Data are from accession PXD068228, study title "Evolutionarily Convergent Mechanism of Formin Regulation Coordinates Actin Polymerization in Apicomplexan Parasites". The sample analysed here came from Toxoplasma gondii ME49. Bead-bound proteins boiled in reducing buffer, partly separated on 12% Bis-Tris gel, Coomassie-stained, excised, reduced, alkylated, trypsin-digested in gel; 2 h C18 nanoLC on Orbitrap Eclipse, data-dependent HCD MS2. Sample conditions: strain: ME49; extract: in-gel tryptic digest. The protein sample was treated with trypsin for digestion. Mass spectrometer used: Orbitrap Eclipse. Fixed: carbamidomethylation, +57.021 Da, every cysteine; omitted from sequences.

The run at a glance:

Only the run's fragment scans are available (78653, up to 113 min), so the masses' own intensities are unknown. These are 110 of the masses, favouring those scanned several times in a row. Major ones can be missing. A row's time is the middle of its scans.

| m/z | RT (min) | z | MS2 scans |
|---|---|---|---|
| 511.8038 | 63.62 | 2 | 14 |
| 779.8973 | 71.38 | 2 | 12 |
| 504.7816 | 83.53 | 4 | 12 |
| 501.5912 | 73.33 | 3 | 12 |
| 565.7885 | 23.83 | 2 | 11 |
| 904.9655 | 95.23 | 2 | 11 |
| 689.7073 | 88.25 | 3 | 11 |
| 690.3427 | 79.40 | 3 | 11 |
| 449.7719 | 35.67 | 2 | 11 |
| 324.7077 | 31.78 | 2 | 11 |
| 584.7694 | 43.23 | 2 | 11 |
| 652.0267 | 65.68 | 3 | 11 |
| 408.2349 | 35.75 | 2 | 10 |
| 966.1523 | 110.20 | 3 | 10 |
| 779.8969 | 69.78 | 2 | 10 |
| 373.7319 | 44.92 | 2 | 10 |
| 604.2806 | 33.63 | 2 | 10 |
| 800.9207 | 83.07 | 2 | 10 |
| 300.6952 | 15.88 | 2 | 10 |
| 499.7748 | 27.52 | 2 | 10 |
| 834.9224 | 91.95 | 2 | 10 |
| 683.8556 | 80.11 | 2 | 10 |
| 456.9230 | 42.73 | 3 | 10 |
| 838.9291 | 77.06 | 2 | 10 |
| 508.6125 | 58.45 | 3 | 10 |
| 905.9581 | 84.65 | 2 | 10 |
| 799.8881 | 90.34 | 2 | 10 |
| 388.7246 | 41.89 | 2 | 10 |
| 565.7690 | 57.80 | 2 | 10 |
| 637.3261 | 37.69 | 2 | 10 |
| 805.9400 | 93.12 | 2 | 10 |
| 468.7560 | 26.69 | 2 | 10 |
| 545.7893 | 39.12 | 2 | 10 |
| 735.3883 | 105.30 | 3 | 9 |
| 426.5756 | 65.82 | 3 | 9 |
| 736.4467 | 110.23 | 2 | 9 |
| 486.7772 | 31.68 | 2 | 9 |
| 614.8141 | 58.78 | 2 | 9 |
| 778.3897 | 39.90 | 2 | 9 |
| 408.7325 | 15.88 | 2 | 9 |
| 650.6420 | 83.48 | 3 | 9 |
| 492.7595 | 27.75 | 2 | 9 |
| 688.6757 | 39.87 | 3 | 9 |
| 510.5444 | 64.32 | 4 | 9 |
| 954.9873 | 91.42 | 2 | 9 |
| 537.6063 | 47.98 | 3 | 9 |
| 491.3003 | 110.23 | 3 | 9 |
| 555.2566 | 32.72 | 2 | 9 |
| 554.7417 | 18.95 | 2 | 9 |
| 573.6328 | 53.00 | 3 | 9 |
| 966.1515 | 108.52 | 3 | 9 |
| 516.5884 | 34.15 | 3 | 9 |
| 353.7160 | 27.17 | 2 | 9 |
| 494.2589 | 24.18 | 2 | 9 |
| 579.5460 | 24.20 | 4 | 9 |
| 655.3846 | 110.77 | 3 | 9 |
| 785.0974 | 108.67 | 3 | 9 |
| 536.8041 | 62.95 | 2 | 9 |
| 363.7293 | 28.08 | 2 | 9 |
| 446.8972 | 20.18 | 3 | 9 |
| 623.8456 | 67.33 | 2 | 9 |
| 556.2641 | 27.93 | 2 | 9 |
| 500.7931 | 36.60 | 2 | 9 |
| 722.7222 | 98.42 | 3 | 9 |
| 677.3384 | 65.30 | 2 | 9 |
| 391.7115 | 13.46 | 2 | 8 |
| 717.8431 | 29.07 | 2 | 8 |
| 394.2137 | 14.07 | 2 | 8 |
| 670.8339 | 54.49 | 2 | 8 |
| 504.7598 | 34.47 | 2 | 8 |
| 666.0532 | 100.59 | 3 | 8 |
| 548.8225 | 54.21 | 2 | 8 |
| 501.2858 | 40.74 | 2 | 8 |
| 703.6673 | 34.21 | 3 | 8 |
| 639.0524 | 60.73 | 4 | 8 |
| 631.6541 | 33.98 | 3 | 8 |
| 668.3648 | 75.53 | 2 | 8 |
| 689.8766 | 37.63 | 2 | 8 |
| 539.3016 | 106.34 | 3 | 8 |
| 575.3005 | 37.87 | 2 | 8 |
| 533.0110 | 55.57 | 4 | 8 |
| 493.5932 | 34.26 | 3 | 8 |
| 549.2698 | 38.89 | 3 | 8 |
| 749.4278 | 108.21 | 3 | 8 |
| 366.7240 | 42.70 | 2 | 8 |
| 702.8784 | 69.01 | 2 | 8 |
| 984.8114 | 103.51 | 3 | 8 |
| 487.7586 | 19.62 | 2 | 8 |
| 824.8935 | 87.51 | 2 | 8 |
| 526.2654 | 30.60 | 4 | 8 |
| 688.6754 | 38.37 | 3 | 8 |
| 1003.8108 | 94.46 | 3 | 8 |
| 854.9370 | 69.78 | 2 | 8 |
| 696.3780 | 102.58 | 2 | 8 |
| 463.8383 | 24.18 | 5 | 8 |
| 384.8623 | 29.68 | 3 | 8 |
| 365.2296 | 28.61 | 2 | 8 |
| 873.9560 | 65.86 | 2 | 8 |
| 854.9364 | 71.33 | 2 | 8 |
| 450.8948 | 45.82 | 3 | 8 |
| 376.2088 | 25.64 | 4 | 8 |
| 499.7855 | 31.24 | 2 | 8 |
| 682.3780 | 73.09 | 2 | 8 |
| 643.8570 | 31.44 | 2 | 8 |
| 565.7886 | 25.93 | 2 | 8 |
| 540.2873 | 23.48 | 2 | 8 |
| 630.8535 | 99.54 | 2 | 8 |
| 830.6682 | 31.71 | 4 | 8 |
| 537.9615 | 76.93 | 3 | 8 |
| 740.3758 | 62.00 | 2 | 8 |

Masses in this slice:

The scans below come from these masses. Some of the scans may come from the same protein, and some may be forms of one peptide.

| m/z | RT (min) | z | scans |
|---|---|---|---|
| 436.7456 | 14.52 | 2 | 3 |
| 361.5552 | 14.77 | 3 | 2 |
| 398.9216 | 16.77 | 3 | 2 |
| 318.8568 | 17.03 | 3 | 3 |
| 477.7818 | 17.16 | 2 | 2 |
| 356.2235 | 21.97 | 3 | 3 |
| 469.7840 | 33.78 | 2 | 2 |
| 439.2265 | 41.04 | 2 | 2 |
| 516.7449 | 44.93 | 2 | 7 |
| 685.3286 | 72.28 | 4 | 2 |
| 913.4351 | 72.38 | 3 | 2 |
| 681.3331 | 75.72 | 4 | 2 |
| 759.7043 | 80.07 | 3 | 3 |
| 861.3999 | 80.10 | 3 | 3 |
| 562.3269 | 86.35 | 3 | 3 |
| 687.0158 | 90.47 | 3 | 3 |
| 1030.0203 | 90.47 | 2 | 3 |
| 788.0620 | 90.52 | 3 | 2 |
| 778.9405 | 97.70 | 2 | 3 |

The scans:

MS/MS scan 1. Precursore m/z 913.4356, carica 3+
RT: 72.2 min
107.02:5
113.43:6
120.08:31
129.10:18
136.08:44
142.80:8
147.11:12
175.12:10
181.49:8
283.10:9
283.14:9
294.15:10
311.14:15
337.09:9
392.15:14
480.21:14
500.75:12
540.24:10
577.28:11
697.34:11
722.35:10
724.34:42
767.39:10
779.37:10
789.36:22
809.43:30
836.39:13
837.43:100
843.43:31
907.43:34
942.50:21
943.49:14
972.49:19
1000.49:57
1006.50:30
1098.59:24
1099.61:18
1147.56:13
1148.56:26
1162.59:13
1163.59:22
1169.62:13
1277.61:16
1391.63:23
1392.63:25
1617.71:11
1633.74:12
Putative peptide: RAEGYFIYFEDNAGVVANNKGEM(+15.99)K [99%]
Annotated peaks:
ion	m/z
b7+	837.43
b8+	1000.49
immonium Y	136.08
b6+	724.34
y8+	907.43
immonium F	120.08
y8-CH4SO+	843.43
a7+	809.43
y9+	1006.50
b11+ iso1	1392.63
y11-CH4SO+	1098.59
b11+	1391.63
y9-CH4SO+	942.50
y1-H2O+	129.10
int. YF	311.14
int. FED	392.15
y4+	480.21
b9+	1147.56
y12-CH4SO+	1169.62
y11+	1162.59
y7+	836.39
y1+	147.11
b8++	500.75
b14+	1633.74
b5+	577.28
y2+	294.15
y6+	722.35
int. YF-CO	283.14

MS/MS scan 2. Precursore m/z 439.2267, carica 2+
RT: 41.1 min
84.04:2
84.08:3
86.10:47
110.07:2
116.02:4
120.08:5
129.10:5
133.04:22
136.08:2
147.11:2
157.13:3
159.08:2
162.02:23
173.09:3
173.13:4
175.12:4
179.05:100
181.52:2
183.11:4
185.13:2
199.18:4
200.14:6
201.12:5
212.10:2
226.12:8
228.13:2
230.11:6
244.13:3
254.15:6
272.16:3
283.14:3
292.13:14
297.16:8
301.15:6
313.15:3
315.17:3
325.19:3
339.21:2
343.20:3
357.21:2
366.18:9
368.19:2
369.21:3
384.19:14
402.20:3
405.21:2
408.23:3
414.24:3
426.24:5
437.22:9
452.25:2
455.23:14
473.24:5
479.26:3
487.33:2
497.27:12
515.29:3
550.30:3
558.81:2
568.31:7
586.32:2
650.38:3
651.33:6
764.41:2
Putative peptide: ISAAATAIC [99%]
Annotated peaks:
ion	m/z
y1+	179.05
immonium L/I	86.10
immonium C(cam)	133.04
y2+	292.13
b6-H2O+	497.27
int. AAT-H2O	226.12
b7-H2O+	568.31
int. SAAA	301.15
int. SAA	230.11
b3-H2O+	254.15
b2+	201.12
b2-H2O+	183.11
a2+	173.13
b5+	414.24
int. AAAT	315.17
b3+	272.16
int. AAT	244.13
int. AI-CO	157.13
b4+	343.20
int. AT	173.09
b6+	515.29
b4-H2O+	325.19
int. AI	185.13
b7+	586.32
int. SA	159.08
int. ATAI	357.21
int. SAA-H2O	212.10

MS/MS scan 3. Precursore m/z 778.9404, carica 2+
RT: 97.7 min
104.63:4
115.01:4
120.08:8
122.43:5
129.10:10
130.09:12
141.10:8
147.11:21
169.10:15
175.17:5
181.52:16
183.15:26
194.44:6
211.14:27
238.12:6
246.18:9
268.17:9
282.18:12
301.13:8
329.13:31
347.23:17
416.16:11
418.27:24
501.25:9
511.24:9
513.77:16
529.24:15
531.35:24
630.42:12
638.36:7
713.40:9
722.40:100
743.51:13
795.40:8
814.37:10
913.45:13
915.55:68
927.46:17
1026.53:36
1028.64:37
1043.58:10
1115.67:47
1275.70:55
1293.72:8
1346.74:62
Putative peptide: LPACSLGDLVLATVK [99%]
Annotated peaks:
ion	m/z
y14++	722.40
y9+	915.55
y13+	1346.74
y12+	1275.70
y11+	1115.67
y10+	1028.64
b10+	1026.53
int. PAC	329.13
b2+	211.14
a2+	183.15
y4+	418.27
y5+	531.35
y1+	147.11
y3+	347.23
b9+	927.46
b5+	529.24
int. PA	169.10
y7+	743.51
y6+	630.42
y1-NH3+	130.09
b3+	282.18
int. PACS	416.16
b8+	814.37
y1-H2O+	129.10
y2+	246.18
a5+	501.25
b5-H2O+	511.24
y14-H2O++	713.40
int. PA-CO	141.10
y12++	638.36

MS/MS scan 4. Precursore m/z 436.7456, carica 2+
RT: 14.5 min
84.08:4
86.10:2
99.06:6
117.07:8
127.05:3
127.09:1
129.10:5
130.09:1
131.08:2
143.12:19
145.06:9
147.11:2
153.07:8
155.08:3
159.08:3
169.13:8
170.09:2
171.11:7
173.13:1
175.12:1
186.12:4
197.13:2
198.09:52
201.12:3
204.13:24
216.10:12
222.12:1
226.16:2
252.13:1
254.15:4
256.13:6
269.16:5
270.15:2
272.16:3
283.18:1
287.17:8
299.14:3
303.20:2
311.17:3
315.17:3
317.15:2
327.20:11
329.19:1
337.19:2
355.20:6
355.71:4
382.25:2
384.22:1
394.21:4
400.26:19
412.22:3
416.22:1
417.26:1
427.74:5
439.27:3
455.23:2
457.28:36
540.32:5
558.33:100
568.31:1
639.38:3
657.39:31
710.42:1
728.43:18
Putative peptide: GSAVTGPVGK [99%]
Annotated peaks:
ion	m/z
y6+	558.33
b3-H2O+	198.09
y5+	457.28
y7+	657.39
y2+	204.13
int. AV-CO	143.12
y4+	400.26
y8+	728.43
b3+	216.10
b2+	145.06
a2+	117.07
a4+	287.17
int. PV-CO	169.13
int. AV	171.11
int. VTGP	355.20
int. TGP	256.13
y1-H2O+	129.10
precursor-H2O++	427.74
y6-H2O+	540.32
int. GPV	254.15
y2-H2O+	186.12
immonium K-NH3	84.08
y8-H2O++	355.71
int. SA	159.08
b4+	315.17
int. AVT	272.16
y7-H2O+	639.38
int. GP	155.08
int. VT	201.12
b2-H2O+	127.05
int. GPVG	311.17
int. PV	197.13
y3+	303.20
y4-H2O+	382.25
y1+	147.11
int. SA-CO	131.08
b6-H2O+	455.23
y8-H2O+	710.42
y1-NH3+	130.09
int. VT-CO	173.13
int. GP-CO	127.09
int. AVTG	329.19
b5+	416.22

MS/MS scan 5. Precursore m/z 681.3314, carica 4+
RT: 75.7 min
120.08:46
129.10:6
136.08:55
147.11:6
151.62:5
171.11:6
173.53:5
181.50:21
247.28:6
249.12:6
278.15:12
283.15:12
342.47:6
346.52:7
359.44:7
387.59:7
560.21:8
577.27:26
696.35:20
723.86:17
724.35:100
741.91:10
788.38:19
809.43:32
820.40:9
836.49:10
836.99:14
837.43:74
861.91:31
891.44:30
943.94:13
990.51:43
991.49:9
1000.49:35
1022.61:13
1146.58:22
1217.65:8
Against scan 1, this peptide measures about 15.99 Da lighter. Shared peaks include scan 1's b5+, b6+, b7+, b8+ and y1+. Moved by the same mass: scan 1's y2+ to 278.15, y7+ to 820.40, y8+ to 891.44, y9+ to 990.51, y11+ to 1146.58.
Putative peptide: RAEGYFIYFEDNAGVVANNKGEMK [99%]
Annotated peaks:
ion	m/z
b6+	724.35
b7+	837.43
immonium Y	136.08
immonium F	120.08
y9+	990.51
b8+	1000.49
a7+	809.43
y16++	861.91
y8+	891.44
b5+	577.27
y11+	1146.58
a6+	696.35
y15++	788.38
y14++	723.86
y2+	278.15
y7+	820.40
y12+	1217.65
y1-H2O+	129.10
y1+	147.11
int. VA	171.11

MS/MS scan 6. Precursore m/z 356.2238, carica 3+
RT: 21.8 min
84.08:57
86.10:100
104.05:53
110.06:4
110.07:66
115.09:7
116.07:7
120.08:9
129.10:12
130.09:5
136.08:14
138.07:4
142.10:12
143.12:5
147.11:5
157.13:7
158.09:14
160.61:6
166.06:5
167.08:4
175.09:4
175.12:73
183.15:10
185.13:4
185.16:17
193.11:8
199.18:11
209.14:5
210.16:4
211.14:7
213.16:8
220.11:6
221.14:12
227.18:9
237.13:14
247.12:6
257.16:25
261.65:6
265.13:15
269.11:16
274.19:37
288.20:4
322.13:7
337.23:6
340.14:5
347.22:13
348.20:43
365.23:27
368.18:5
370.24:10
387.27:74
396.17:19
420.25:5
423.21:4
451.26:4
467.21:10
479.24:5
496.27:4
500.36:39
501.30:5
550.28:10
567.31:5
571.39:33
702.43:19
Putative peptide: KVHMAIIVR [99%]
Annotated peaks:
ion	m/z
immonium L/I	86.10
y3+	387.27
y1+	175.12
immonium H	110.07
immonium K-NH3	84.08
immonium M	104.05
b3-NH3+	348.20
y4+	500.36
y2+	274.19
y5+	571.39
b3+	365.23
y2-NH3+	257.16
y6+	702.43
int. IV-CO	185.16
int. HM	269.11
int. VH	237.13
y1-NH3+	158.09
b3-H2O+	347.22
int. II-CO	199.18
b5-NH3+	550.28
y3-NH3+	370.24
int. II	227.18
int. IV	213.16
b2-NH3+	211.14
int. AI-CO	157.13
a3+	337.23
y7++	420.25
b4-NH3+	479.24
int. VH-CO	209.14
int. HMA	340.14
int. VHM	368.18
b5+	567.31
int. AI	185.13
b2-H2O+	210.16
b4+	496.27

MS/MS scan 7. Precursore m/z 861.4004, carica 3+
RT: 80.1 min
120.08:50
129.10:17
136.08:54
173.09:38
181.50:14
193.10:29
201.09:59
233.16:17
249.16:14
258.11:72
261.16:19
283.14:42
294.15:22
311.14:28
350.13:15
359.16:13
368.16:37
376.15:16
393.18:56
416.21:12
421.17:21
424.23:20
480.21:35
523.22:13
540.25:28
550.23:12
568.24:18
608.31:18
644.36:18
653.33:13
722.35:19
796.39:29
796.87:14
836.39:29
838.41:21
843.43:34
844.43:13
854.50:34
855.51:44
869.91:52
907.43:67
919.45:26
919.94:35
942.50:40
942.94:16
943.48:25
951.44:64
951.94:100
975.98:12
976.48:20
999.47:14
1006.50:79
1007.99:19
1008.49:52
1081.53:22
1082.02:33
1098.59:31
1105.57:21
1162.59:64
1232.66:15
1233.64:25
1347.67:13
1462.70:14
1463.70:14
Compared with scan 1, this peptide measures about 156.11 Da lighter. Recurring here: that scan's y2+, y4+, y6+, y7+, y8+, y9+ and y11+. Moved by the same mass: scan 1's b5+ to 421.17 (b4+ here), b6+ to 568.24 (b5+ here).
Putative peptide: AEGYFIYFEDNAGVVANNKGEM(+15.99)K [99%]
Annotated peaks:
ion	m/z
y17++ iso1	951.94
y9+	1006.50
b3+	258.11
y8+	907.43
y11+	1162.59
y17++	951.44
b2+	201.09
a4+	393.18
immonium Y	136.08
y16++	869.91
immonium F	120.08
int. YF-CO	283.14
y9-CH4SO+	942.50
a2+	173.09
int. GYF	368.16
y4+	480.21
y17-CH4SO++ iso1	919.94
y8-CH4SO+	843.43
y11-CH4SO+	1098.59
y7+	836.39
a5+	540.25
int. YF	311.14
y17-CH4SO++	919.45
y12+	1233.64
y2+	294.15
b4+	421.17
y10+	1105.57
int. YFI	424.23
y18-CH4SO++ iso1	976.48
y18++	1007.99
int. FI	261.16
y6+	722.35
b5+	568.24
y5+	608.31
y1-H2O+	129.10
int. FI-CO	233.16
int. EGY	350.13
y14+ iso1	1463.70
y14+	1462.70
y18-NH3++	999.47
y13+	1347.67
b5-H2O+	550.23
y4-CH4SO+	416.21
y18-CH4SO++	975.98

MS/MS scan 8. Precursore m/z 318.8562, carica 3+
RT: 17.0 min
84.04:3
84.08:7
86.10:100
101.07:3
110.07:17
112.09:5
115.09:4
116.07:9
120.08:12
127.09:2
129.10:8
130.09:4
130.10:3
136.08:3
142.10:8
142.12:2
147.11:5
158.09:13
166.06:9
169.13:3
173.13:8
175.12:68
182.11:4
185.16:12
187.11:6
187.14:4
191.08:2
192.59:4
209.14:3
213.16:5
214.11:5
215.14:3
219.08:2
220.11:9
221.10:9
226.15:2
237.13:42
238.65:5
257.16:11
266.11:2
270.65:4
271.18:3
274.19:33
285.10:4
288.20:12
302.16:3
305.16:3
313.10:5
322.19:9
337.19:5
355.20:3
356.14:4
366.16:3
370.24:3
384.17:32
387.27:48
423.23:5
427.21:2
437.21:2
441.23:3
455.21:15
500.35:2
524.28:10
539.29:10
Relative to scan 6, this peptide measures about 112.10 Da lighter. The peaks in common include scan 6's y1+, y2+, y3+ and y4+. Moved by the same mass: scan 6's b4+ to 384.17 (b3+ here), b5+ to 455.21 (b4+ here).
Putative peptide: VHM(+15.99)AIIVR [99%]
Annotated peaks:
ion	m/z
immonium L/I	86.10
y1+	175.12
y3+	387.27
b2+	237.13
y2+	274.19
b3+	384.17
immonium H	110.07
b4+	455.21
y1-NH3+	158.09
int. IV-CO	185.16
y2-NH3+	257.16
int. IV	213.16
immonium R-NH3	112.09
int. HM(+15.99)	285.10
b3++	192.59
int. HM(+15.99)A	356.14
a2+	209.14
b3-H2O+	366.16
y3-NH3+	370.24
a4+	427.21
int. M(+15.99)A-CO	191.08
int. M(+15.99)A	219.08
y4+	500.35

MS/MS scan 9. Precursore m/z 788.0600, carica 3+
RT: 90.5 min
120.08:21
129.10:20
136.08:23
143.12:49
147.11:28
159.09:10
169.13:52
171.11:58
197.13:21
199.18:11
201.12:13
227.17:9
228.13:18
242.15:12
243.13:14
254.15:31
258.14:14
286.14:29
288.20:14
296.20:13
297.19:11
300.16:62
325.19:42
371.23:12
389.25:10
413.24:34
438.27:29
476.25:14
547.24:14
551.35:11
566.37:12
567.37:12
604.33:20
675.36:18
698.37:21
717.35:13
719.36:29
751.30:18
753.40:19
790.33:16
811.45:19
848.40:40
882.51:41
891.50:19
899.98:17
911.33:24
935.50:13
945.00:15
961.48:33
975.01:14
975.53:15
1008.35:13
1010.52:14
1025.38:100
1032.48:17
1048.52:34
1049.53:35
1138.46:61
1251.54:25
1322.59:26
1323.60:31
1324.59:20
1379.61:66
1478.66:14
Putative peptide: M(+15.99)RVTLGLPVGALINCCDNSGAK [90%]
Annotated peaks:
ion	m/z
y9+	1025.38
y13+	1379.61
y10+	1138.46
int. PVGA	325.19
int. PVG	254.15
y12+ iso1	1323.60
int. PVGAL	438.27
y1+	147.11
y12+	1322.59
y11+	1251.54
y8+	911.33
y1-H2O+	129.10
y7+	751.30
int. VGA	228.13
y14+	1478.66
y3-NH3+	258.14
y5+	476.25
y2-NH3+	201.12
y9-NH3+	1008.35
int. VTLG	371.23
int. GAL	242.15

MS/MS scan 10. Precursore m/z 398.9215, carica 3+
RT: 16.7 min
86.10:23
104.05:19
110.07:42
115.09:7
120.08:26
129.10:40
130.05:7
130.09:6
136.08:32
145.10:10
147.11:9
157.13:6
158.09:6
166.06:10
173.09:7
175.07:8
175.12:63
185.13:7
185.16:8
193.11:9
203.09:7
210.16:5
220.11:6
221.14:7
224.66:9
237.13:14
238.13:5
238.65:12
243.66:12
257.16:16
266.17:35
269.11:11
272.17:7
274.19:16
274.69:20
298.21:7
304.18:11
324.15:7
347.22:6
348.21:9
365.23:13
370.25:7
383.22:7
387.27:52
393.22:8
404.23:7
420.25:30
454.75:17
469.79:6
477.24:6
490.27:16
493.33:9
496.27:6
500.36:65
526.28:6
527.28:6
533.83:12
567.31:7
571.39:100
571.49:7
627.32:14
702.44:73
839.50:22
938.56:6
Compared with scan 6, the neutral mass is about 128.09 Da heavier. The peaks in common include scan 6's y1+, y2+, y3+, y4+, y5+, y6+ and y7++. Moved by the same mass: scan 6's b3+ to 493.33 (b4+ here).
Putative peptide: KKVHMAIIVR [99%]
Annotated peaks:
ion	m/z
y5+	571.39
y6+	702.44
y4+	500.36
y1+	175.12
y3+	387.27
immonium H	110.07
b2++	129.10
y7++	420.25
immonium L/I	86.10
y7+	839.50
immonium M	104.05
y2-NH3+	257.16
y2+	274.19
int. KVH	365.23
y9++	533.83
b4-NH3++	238.65
int. HM	269.11
b5-NH3++	304.18
b6++	348.21
b4+	493.33
int. AI	185.13
int. AII	298.21
int. MA	203.09
y3-NH3+	370.25
int. AI-CO	157.13
y1-NH3+	158.09
int. KVHM	496.27
y8+	938.56

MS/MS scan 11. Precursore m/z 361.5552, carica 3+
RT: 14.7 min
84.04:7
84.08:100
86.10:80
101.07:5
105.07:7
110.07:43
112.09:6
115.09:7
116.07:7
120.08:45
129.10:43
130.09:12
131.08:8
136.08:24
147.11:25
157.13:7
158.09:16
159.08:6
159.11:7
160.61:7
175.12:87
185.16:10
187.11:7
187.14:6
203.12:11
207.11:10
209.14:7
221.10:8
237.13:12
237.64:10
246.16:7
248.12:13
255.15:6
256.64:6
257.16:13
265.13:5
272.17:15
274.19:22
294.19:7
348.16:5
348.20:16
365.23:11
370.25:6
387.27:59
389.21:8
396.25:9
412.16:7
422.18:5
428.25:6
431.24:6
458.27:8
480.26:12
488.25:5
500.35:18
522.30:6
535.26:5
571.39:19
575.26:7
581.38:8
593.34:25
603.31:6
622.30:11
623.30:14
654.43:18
Against scan 6, the neutral mass is about 15.99 Da heavier. Recurring here: scan 6's b3+, y1+, y2+, y3+, y4+ and y5+. Moved by the same mass, divided by the ion's charge: that scan's y7++ to 428.25.
Putative peptide: KVHM(+15.99)AIIVR [99%]
Annotated peaks:
ion	m/z
immonium K-NH3	84.08
y1+	175.12
immonium L/I	86.10
y3+	387.27
immonium H	110.07
y2+	274.19
y5+	571.39
y4+	500.35
y6-CH4SO+	654.43
y1-NH3+	158.09
b3-NH3+	348.20
y2-NH3+	257.16
b4-NH3++	248.12
int. VH	237.13
b3+	365.23
y7-CH4SO++	396.25
int. VH-CO	209.14
immonium R-NH3	112.09
y3-NH3+	370.25
b4++	256.64
y7++	428.25

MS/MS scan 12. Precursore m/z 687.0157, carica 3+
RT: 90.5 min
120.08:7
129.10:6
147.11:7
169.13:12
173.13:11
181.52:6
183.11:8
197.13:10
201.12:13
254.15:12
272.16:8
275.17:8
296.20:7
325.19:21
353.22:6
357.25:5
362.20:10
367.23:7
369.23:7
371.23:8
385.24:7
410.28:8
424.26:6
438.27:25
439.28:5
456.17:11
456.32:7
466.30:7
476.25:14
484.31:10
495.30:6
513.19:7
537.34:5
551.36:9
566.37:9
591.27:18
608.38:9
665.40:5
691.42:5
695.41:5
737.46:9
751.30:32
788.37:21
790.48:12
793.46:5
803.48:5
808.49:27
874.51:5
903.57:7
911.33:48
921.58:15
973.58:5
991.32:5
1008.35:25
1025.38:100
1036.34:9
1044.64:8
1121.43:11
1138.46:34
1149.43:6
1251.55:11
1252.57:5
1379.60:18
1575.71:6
Relative to scan 9, this peptide measures about 303.13 Da lighter. Recurring here: that scan's y1+, y5+, y7+, y8+, y9+, y10+, y11+ and y13+.
Putative peptide: VTLGLPVGALINCCDNSGAK [99%]
Annotated peaks:
ion	m/z
y9+	1025.38
y8+	911.33
y10+	1138.46
y7+	751.30
b9+	808.49
y9-NH3+	1008.35
int. PVGAL	438.27
int. PVGA	325.19
y15++	788.37
y13+	1379.60
y6+	591.27
b10+	921.58
y5+	476.25
b2+	201.12
int. PV-CO	169.13
b9-H2O+	790.48
int. PVG	254.15
y10-NH3+	1121.43
y11+	1251.55
y8++	456.17
a2+	173.13
b5+	484.31
int. PV	197.13
y4+	362.20
int. PVGALI	551.36
b8+	737.46
b4+	371.23
y3+	275.17
b2-H2O+	183.11
int. TLG	272.16
b10-H2O+	903.57
b5-H2O+	466.30
int. TLGL	385.24
b3-H2O+	296.20
y1+	147.11
a5+	456.32
y9++	513.19
int. GLPV	367.23
y1-H2O+	129.10
b4-H2O+	353.22
y15+	1575.71

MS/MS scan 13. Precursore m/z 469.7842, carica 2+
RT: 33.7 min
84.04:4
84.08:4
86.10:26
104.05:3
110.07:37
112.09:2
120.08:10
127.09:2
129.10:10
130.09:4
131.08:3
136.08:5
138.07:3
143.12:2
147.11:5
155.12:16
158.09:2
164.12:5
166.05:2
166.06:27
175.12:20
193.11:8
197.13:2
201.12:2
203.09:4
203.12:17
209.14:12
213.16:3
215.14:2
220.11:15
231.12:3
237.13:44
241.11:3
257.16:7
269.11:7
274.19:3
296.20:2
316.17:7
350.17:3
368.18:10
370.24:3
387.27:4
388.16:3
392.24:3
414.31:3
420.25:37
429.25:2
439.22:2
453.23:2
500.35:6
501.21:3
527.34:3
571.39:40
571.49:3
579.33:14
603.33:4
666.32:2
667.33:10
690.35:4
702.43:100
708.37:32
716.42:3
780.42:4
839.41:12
Relative to scan 8, the neutral mass is about 15.99 Da lighter. Recurring here: that scan's b2+, y1+, y2+, y3+ and y4+. Moved by the same mass: scan 8's b3+ to 368.18, b4+ to 439.22.
Putative peptide: VHMAIIVR [99%]
Annotated peaks:
ion	m/z
y6+	702.43
b2+	237.13
y5+	571.39
immonium H	110.07
y7++	420.25
immonium L/I	86.10
y1+	175.12
b4++	220.11
a2+	209.14
b3+	368.18
int. HM	269.11
y2-NH3+	257.16
int. MAI	316.17
y4+	500.35
y3+	387.27
int. MA	203.09
immonium M	104.05
int. IV	213.16
y2+	274.19
y3-NH3+	370.24
b3-H2O+	350.17
int. HM-CO	241.11
b4+	439.22
int. HMAI	453.23
y1-NH3+	158.09
int. MAII	429.25
immonium R-NH3	112.09

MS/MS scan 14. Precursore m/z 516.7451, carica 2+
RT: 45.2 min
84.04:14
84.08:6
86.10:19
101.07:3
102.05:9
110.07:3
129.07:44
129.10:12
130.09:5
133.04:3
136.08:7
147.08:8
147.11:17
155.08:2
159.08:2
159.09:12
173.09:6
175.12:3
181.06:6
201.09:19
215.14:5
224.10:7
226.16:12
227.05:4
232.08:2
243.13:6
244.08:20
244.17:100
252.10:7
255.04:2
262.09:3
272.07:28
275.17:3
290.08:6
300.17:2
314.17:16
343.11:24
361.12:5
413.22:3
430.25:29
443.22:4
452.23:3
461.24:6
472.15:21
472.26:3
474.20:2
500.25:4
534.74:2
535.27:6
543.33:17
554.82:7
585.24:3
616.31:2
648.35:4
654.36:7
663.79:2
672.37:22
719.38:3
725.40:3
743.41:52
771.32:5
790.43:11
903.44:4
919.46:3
Putative peptide: ECAELWPK [99%]
Annotated peaks:
ion	m/z
y2+	244.17
y6+	743.41
y3+	430.25
b2-H2O+	272.07
b3-H2O+	343.11
y5+	672.37
b4-H2O+	472.15
int. AE	201.09
immonium L/I	86.10
y4+	543.33
y1+	147.11
int. AEL	314.17
immonium E-H2O	84.04
y1-H2O+	129.10
y2-H2O+	226.16
immonium W	159.09
a1+	102.05
y5-H2O+	654.36
b2+	290.08
int. EL	243.13
int. AE-CO	173.09
immonium K-NH3	84.08
b3+	361.12
int. EL-CO	215.14
y1-NH3+	130.09
b6-H2O+	771.32
y7+	903.44
y7-H2O++	443.22
int. AELW	500.25
y6-H2O+	725.40
a2+	262.09
y7++	452.23
y3-NH3+	413.22
immonium C(cam)	133.04
b5-H2O+	585.24
int. LW	300.17
int. CA	232.08
int. CAEL	474.20

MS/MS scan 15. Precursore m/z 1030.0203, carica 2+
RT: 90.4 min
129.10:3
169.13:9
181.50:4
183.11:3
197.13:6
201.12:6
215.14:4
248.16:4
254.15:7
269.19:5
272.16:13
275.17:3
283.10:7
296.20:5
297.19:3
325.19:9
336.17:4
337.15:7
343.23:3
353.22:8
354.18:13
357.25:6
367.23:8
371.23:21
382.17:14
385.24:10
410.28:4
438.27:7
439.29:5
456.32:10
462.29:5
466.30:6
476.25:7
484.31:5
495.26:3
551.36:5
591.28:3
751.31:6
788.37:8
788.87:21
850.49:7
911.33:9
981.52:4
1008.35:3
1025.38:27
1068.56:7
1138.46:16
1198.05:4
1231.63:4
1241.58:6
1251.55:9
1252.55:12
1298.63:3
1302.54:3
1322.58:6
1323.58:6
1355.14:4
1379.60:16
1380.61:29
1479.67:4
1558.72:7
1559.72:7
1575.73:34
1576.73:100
Same neutral mass as scan 12, in a different charge state and at about the same time. Shared peaks include scan 12's y7+, y8+, y9+, y10+, y11+, y13+, y15+ and y15++.
Putative peptide: VTLGLPVGALINCCDNSGAK [99%]
Annotated peaks:
ion	m/z
y15+	1575.73
y9+	1025.38
b4+	371.23
y13+	1379.60
y10+	1138.46
int. TLG	272.16
y11+ iso1	1252.55
int. TLGL	385.24
a5+	456.32
y11+	1251.55
int. PVGA	325.19
y8+	911.33
y15++	788.37
b4-H2O+	353.22
int. GLPV	367.23
int. PVGAL	438.27
int. PVG	254.15
y5+	476.25
y7+	751.31
b2+	201.12
b5-H2O+	466.30
y12+ iso1	1323.58
y12+	1322.58
int. PVGALI	551.36
b3-H2O+	296.20
b5+	484.31
y3+	275.17
a4+	343.23
y1-H2O+	129.10
b2-H2O+	183.11
y9-NH3+	1008.35
y6+	591.28

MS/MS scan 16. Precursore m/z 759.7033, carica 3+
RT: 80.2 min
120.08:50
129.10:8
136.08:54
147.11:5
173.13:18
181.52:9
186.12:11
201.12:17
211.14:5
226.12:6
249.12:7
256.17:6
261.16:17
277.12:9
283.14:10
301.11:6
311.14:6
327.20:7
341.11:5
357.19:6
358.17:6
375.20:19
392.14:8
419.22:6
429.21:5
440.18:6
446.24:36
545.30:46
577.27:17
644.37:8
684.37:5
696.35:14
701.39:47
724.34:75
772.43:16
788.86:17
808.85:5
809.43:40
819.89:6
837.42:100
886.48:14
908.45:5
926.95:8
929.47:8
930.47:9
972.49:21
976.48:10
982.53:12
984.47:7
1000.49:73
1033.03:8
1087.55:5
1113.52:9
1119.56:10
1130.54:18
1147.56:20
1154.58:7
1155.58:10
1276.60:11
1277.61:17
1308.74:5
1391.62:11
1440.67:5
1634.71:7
Against scan 5, the neutral mass is about 445.21 Da lighter. The peaks in common include scan 5's b5+, b6+, b7+, b8+ and y1+. Moved by the same mass: that scan's y7+ to 375.20 (y3+ here), y8+ to 446.24 (y4+ here), y9+ to 545.30 (y5+ here), y12+ to 772.43 (y8+ here).
Putative peptide: RAEGYFIYFEDNAGVVANNK [99%]
Annotated peaks:
ion	m/z
b7+	837.42
b6+	724.34
b8+	1000.49
immonium Y	136.08
immonium F	120.08
y7+	701.39
y5+	545.30
a7+	809.43
y4+	446.24
a8+	972.49
b9+	1147.56
y3+	375.20
y11+	1130.54
y12+	1277.61
y2+	261.16
b5+	577.27
b13++	788.86
y8+	772.43
a6+	696.35
y9+	886.48
b10+	1276.60
b11+	1391.62
int. YF-CO	283.14
a9+	1119.56
int. FE	277.12
y11-NH3+	1113.52
y6+	644.37
int. FED	392.14
y1-H2O+	129.10
int. FE-CO	249.12
int. AGVV	327.20
y10-NH3+	984.47
b7++	419.22
int. YFE	440.18
y3-NH3+	358.17
int. YF	311.14
int. DNA	301.11
int. GVV	256.17
b3+	357.19
y1+	147.11
b14-NH3++	808.85
y7-NH3+	684.37
y13+	1440.67
y4-NH3+	429.21

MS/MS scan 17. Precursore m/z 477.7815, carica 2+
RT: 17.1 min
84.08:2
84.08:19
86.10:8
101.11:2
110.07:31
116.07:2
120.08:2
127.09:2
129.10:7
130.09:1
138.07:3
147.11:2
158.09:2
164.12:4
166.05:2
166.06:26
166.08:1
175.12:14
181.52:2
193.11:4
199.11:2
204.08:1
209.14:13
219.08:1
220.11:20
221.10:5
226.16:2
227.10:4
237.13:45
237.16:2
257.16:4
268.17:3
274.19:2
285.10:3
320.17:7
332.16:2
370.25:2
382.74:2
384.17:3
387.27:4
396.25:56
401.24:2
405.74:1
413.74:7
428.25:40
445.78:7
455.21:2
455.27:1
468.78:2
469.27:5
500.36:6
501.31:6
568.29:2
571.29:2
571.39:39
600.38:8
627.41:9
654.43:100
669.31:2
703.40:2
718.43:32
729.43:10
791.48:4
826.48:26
Same neutral mass as scan 8, in a different charge state and at about the same time. Shared peaks include scan 8's b2+, b3+, b4+, y1+, y2+, y3+ and y4+.
Putative peptide: VHM(+15.99)AIIVR [99%]
Annotated peaks:
ion	m/z
y6-CH4SO+	654.43
y7-CH4SO++	396.25
b2+	237.13
y7++	428.25
y5+	571.39
y6+	718.43
immonium H	110.07
y1+	175.12
a2+	209.14
immonium L/I	86.10
precursor-CH4SO++	445.78
b3-CH4SO+	320.17
y4+	500.36
precursor-NH3++	469.27
y3+	387.27
y2-NH3+	257.16
int. HM(+15.99)	285.10
b3+	384.17
y2+	274.19
y3-NH3+	370.25
b5+	568.29
y1-NH3+	158.09
precursor-H2O++	468.78
b4+	455.21
int. M(+15.99)AI	332.16
int. M(+15.99)A	219.08

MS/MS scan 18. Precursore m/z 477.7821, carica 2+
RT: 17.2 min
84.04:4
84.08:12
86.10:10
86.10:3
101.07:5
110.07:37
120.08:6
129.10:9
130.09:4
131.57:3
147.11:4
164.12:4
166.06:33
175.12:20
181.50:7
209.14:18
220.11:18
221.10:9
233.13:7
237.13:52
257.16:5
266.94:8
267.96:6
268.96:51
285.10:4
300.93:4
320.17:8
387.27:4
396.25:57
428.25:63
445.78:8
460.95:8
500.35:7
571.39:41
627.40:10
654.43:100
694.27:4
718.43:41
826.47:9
The same precursor as scan 17 and at about the same time. Recurring here: scan 17's b2+, y1+, y3+, y4+, y5+, y6+ and y7++.
Putative peptide: VHM(+15.99)AIIVR [99%]
Annotated peaks:
ion	m/z
y6-CH4SO+	654.43
y7++	428.25
y7-CH4SO++	396.25
b2+	237.13
y5+	571.39
y6+	718.43
immonium H	110.07
y1+	175.12
a2+	209.14
immonium L/I	86.10
b3-CH4SO+	320.17
precursor-CH4SO++	445.78
y4+	500.35
y2-NH3+	257.16
int. HM(+15.99)	285.10
y3+	387.27

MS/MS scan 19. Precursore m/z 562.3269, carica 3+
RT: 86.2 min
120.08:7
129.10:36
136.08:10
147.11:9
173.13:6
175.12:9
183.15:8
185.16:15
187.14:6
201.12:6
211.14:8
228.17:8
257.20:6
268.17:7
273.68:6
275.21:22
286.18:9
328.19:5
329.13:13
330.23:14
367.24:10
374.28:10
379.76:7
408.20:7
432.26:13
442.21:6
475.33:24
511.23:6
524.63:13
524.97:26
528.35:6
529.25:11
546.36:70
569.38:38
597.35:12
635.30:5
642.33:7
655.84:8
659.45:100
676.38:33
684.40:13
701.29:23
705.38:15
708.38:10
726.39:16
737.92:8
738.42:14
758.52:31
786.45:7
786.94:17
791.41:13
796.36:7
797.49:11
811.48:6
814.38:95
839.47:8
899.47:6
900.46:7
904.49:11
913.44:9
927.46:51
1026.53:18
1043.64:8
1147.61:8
Compared with scan 3, this peptide measures about 128.09 Da heavier. Shared peaks include that scan's b2+, b5+, b8+, b9+, b10+ and y1+. Shifted by that mass: that scan's y2+ to 374.28 (y3+ here), y3+ to 475.33 (y4+ here), y4+ to 546.36 (y5+ here), y5+ to 659.45 (y6+ here), y6+ to 758.52 (y7+ here).
Putative peptide: LPACSLGDLVLATVKK [99%]
Annotated peaks:
ion	m/z
y6+	659.45
b8+	814.38
y5+	546.36
b9+	927.46
y1-H2O+	129.10
y7+	758.52
y4+	475.33
y2+	275.21
b10+	1026.53
y14++ iso1	738.42
y6++	330.23
int. PAC	329.13
y15+++	524.63
b5+	529.25
y3+	374.28
int. LAT	286.18
y1+	147.11
y14++	737.92
y10+	1043.64
b2+	211.14
a2+	183.15
int. VK	228.17
int. LAT-H2O	268.17
b8-H2O+	796.36
b6+	642.33
y7++	379.76
y15++	786.45
y5++	273.68
y5-H2O+	528.35
a9+	899.47
int. SL-CO	173.13
y2-H2O+	257.20
b5-H2O+	511.23
int. SL	201.12
b4+	442.21
int. DLV	328.19

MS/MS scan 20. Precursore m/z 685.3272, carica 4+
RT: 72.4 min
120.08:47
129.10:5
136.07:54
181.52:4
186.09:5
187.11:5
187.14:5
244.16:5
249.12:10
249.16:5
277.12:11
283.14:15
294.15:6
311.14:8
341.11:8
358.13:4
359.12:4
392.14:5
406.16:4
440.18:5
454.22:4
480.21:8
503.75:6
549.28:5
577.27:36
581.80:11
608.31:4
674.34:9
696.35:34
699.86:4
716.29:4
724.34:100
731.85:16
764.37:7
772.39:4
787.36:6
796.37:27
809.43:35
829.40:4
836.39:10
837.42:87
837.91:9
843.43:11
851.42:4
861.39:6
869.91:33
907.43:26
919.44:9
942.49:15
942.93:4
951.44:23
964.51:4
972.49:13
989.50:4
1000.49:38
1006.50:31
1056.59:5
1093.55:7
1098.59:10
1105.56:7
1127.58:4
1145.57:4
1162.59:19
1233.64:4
Same neutral mass as scan 1, in a different charge state and at about the same time. The peaks in common include that scan's b7+, b8+, y2+, y4+, y7+, y8+, y9+ and y11+.
Putative peptide: RAEGYFIYFEDNAGVVANNKGEM(+15.99)K [99%]
Annotated peaks:
ion	m/z
b6+	724.34
b7+	837.42
immonium Y	136.07
immonium F	120.08
b8+	1000.49
b5+	577.27
a7+	809.43
a6+	696.35
y16++	869.91
y9+	1006.50
y15++	796.37
y8+	907.43
y17++	951.44
y11+	1162.59
y14++	731.85
int. YF-CO	283.14
a8+	972.49
y11++	581.80
y8-CH4SO+	843.43
int. FE	277.12
int. FE-CO	249.12
y11-CH4SO+	1098.59
y7+	836.39
y17-CH4SO++	919.44
y13++	674.34
y16-CH4SO++	837.91
y4+	480.21
int. EDN-H2O	341.11
int. YF	311.14
y15-CH4SO++	764.37
y10+	1105.56
y15-H2O++	787.36
y9++	503.75
y2+	294.15
int. FED	392.14
y1-H2O+	129.10
int. NA	186.09
int. YFE	440.18
a5+	549.28
int. EDN	359.12
y14-CH4SO++	699.86
y8++	454.22
y7-CH4SO+	772.39
y11-NH3+	1145.57
y5+	608.31
int. DNAG	358.13

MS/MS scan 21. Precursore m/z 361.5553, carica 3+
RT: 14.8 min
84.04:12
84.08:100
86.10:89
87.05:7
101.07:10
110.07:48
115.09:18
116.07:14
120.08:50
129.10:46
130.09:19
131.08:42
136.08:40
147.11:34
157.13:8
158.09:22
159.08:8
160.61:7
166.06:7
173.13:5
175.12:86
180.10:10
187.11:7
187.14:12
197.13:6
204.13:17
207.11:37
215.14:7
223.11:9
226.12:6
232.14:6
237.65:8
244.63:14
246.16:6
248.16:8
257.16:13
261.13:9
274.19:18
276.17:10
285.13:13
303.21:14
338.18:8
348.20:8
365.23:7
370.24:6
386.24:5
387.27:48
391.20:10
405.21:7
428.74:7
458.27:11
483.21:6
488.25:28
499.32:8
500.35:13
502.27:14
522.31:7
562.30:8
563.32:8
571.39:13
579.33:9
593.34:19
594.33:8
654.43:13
Same precursor as scan 11 and at about the same time. The peaks in common include that scan's b3+, y1+, y2+, y3+, y4+ and y5+.
Putative peptide: KVHM(+15.99)AIIVR [99%]
Annotated peaks:
ion	m/z
immonium K-NH3	84.08
immonium L/I	86.10
y1+	175.12
immonium H	110.07
y3+	387.27
y1-NH3+	158.09
y2+	274.19
y5+	571.39
y6-CH4SO+	654.43
y2-NH3+	257.16
y4+	500.35
b3-NH3+	348.20
b3+	365.23
y3-NH3+	370.24

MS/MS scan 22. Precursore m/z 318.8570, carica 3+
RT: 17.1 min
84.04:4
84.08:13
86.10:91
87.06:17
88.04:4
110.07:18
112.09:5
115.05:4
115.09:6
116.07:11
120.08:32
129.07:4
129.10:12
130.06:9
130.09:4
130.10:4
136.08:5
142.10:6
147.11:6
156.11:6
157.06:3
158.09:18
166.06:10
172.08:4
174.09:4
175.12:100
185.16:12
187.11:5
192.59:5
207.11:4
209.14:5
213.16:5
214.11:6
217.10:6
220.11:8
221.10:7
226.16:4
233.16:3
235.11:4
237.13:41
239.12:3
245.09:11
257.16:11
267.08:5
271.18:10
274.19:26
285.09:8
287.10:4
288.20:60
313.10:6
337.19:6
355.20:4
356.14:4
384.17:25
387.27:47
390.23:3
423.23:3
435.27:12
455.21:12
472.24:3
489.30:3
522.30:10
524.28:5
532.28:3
The same neutral mass as scan 18, in a different charge state and at about the same time. Shared peaks include scan 18's b2+, y1+ and y3+.
Putative peptide: VHM(+15.99)AIIVR [99%]
Annotated peaks:
ion	m/z
y1+	175.12
immonium L/I	86.10
y3+	387.27
b2+	237.13
y2+	274.19
b3+	384.17
y1-NH3+	158.09
immonium H	110.07
b4+	455.21
int. IV-CO	185.16
y2-NH3+	257.16
immonium R-NH3	112.09
int. IV	213.16
a2+	209.14
b3++	192.59
int. HM(+15.99)A	356.14

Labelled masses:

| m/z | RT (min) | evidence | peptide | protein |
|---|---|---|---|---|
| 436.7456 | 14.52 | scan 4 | GSAVTGPVGK | RPL23 |
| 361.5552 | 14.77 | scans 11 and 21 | KVHM(+15.99)AIIVR | RPL23 |
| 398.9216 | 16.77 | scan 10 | KKVHMAIIVR | RPL23 |
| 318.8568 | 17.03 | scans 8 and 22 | VHM(+15.99)AIIVR | RPL23 |
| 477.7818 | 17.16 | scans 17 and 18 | VHM(+15.99)AIIVR | RPL23 |
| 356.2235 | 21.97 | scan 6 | KVHMAIIVR | RPL23 |
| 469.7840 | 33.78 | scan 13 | VHMAIIVR | RPL23 |
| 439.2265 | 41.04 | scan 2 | ISAAATAIC | RPL23 |
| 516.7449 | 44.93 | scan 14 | ECAELWPK | RPL23 |
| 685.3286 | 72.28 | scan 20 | RAEGYFIYFEDNAGVVANNKGEM(+15.99)K | RPL23 |
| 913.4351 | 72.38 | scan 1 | RAEGYFIYFEDNAGVVANNKGEM(+15.99)K | RPL23 |
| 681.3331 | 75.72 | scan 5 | RAEGYFIYFEDNAGVVANNKGEMK | RPL23 |
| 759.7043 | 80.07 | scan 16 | RAEGYFIYFEDNAGVVANNK | RPL23 |
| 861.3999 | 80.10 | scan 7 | AEGYFIYFEDNAGVVANNKGEM(+15.99)K | RPL23 |
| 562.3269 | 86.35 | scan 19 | LPACSLGDLVLATVKK | RPL23 |
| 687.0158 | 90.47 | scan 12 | VTLGLPVGALINCCDNSGAK | RPL23 |
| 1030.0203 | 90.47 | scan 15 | VTLGLPVGALINCCDNSGAK | RPL23 |
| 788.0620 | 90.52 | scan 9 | M(+15.99)RVTLGLPVGALINCCDNSGAK | RPL23 |
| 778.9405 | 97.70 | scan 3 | LPACSLGDLVLATVK | RPL23 |

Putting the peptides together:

- Scans 1, 2, 3, 4, 5, 6, 7, 8, 9, 10, 11, 12, 13, 14, 15, 16, 17, 18, 19, 20, 21 and 22: 13 peptides of Ribosomal protein RPL23 (RPL23, A0A125YJR7). These scans cover residues 13-34, 51-66, 73-82 and 89-139 of its 139 residues.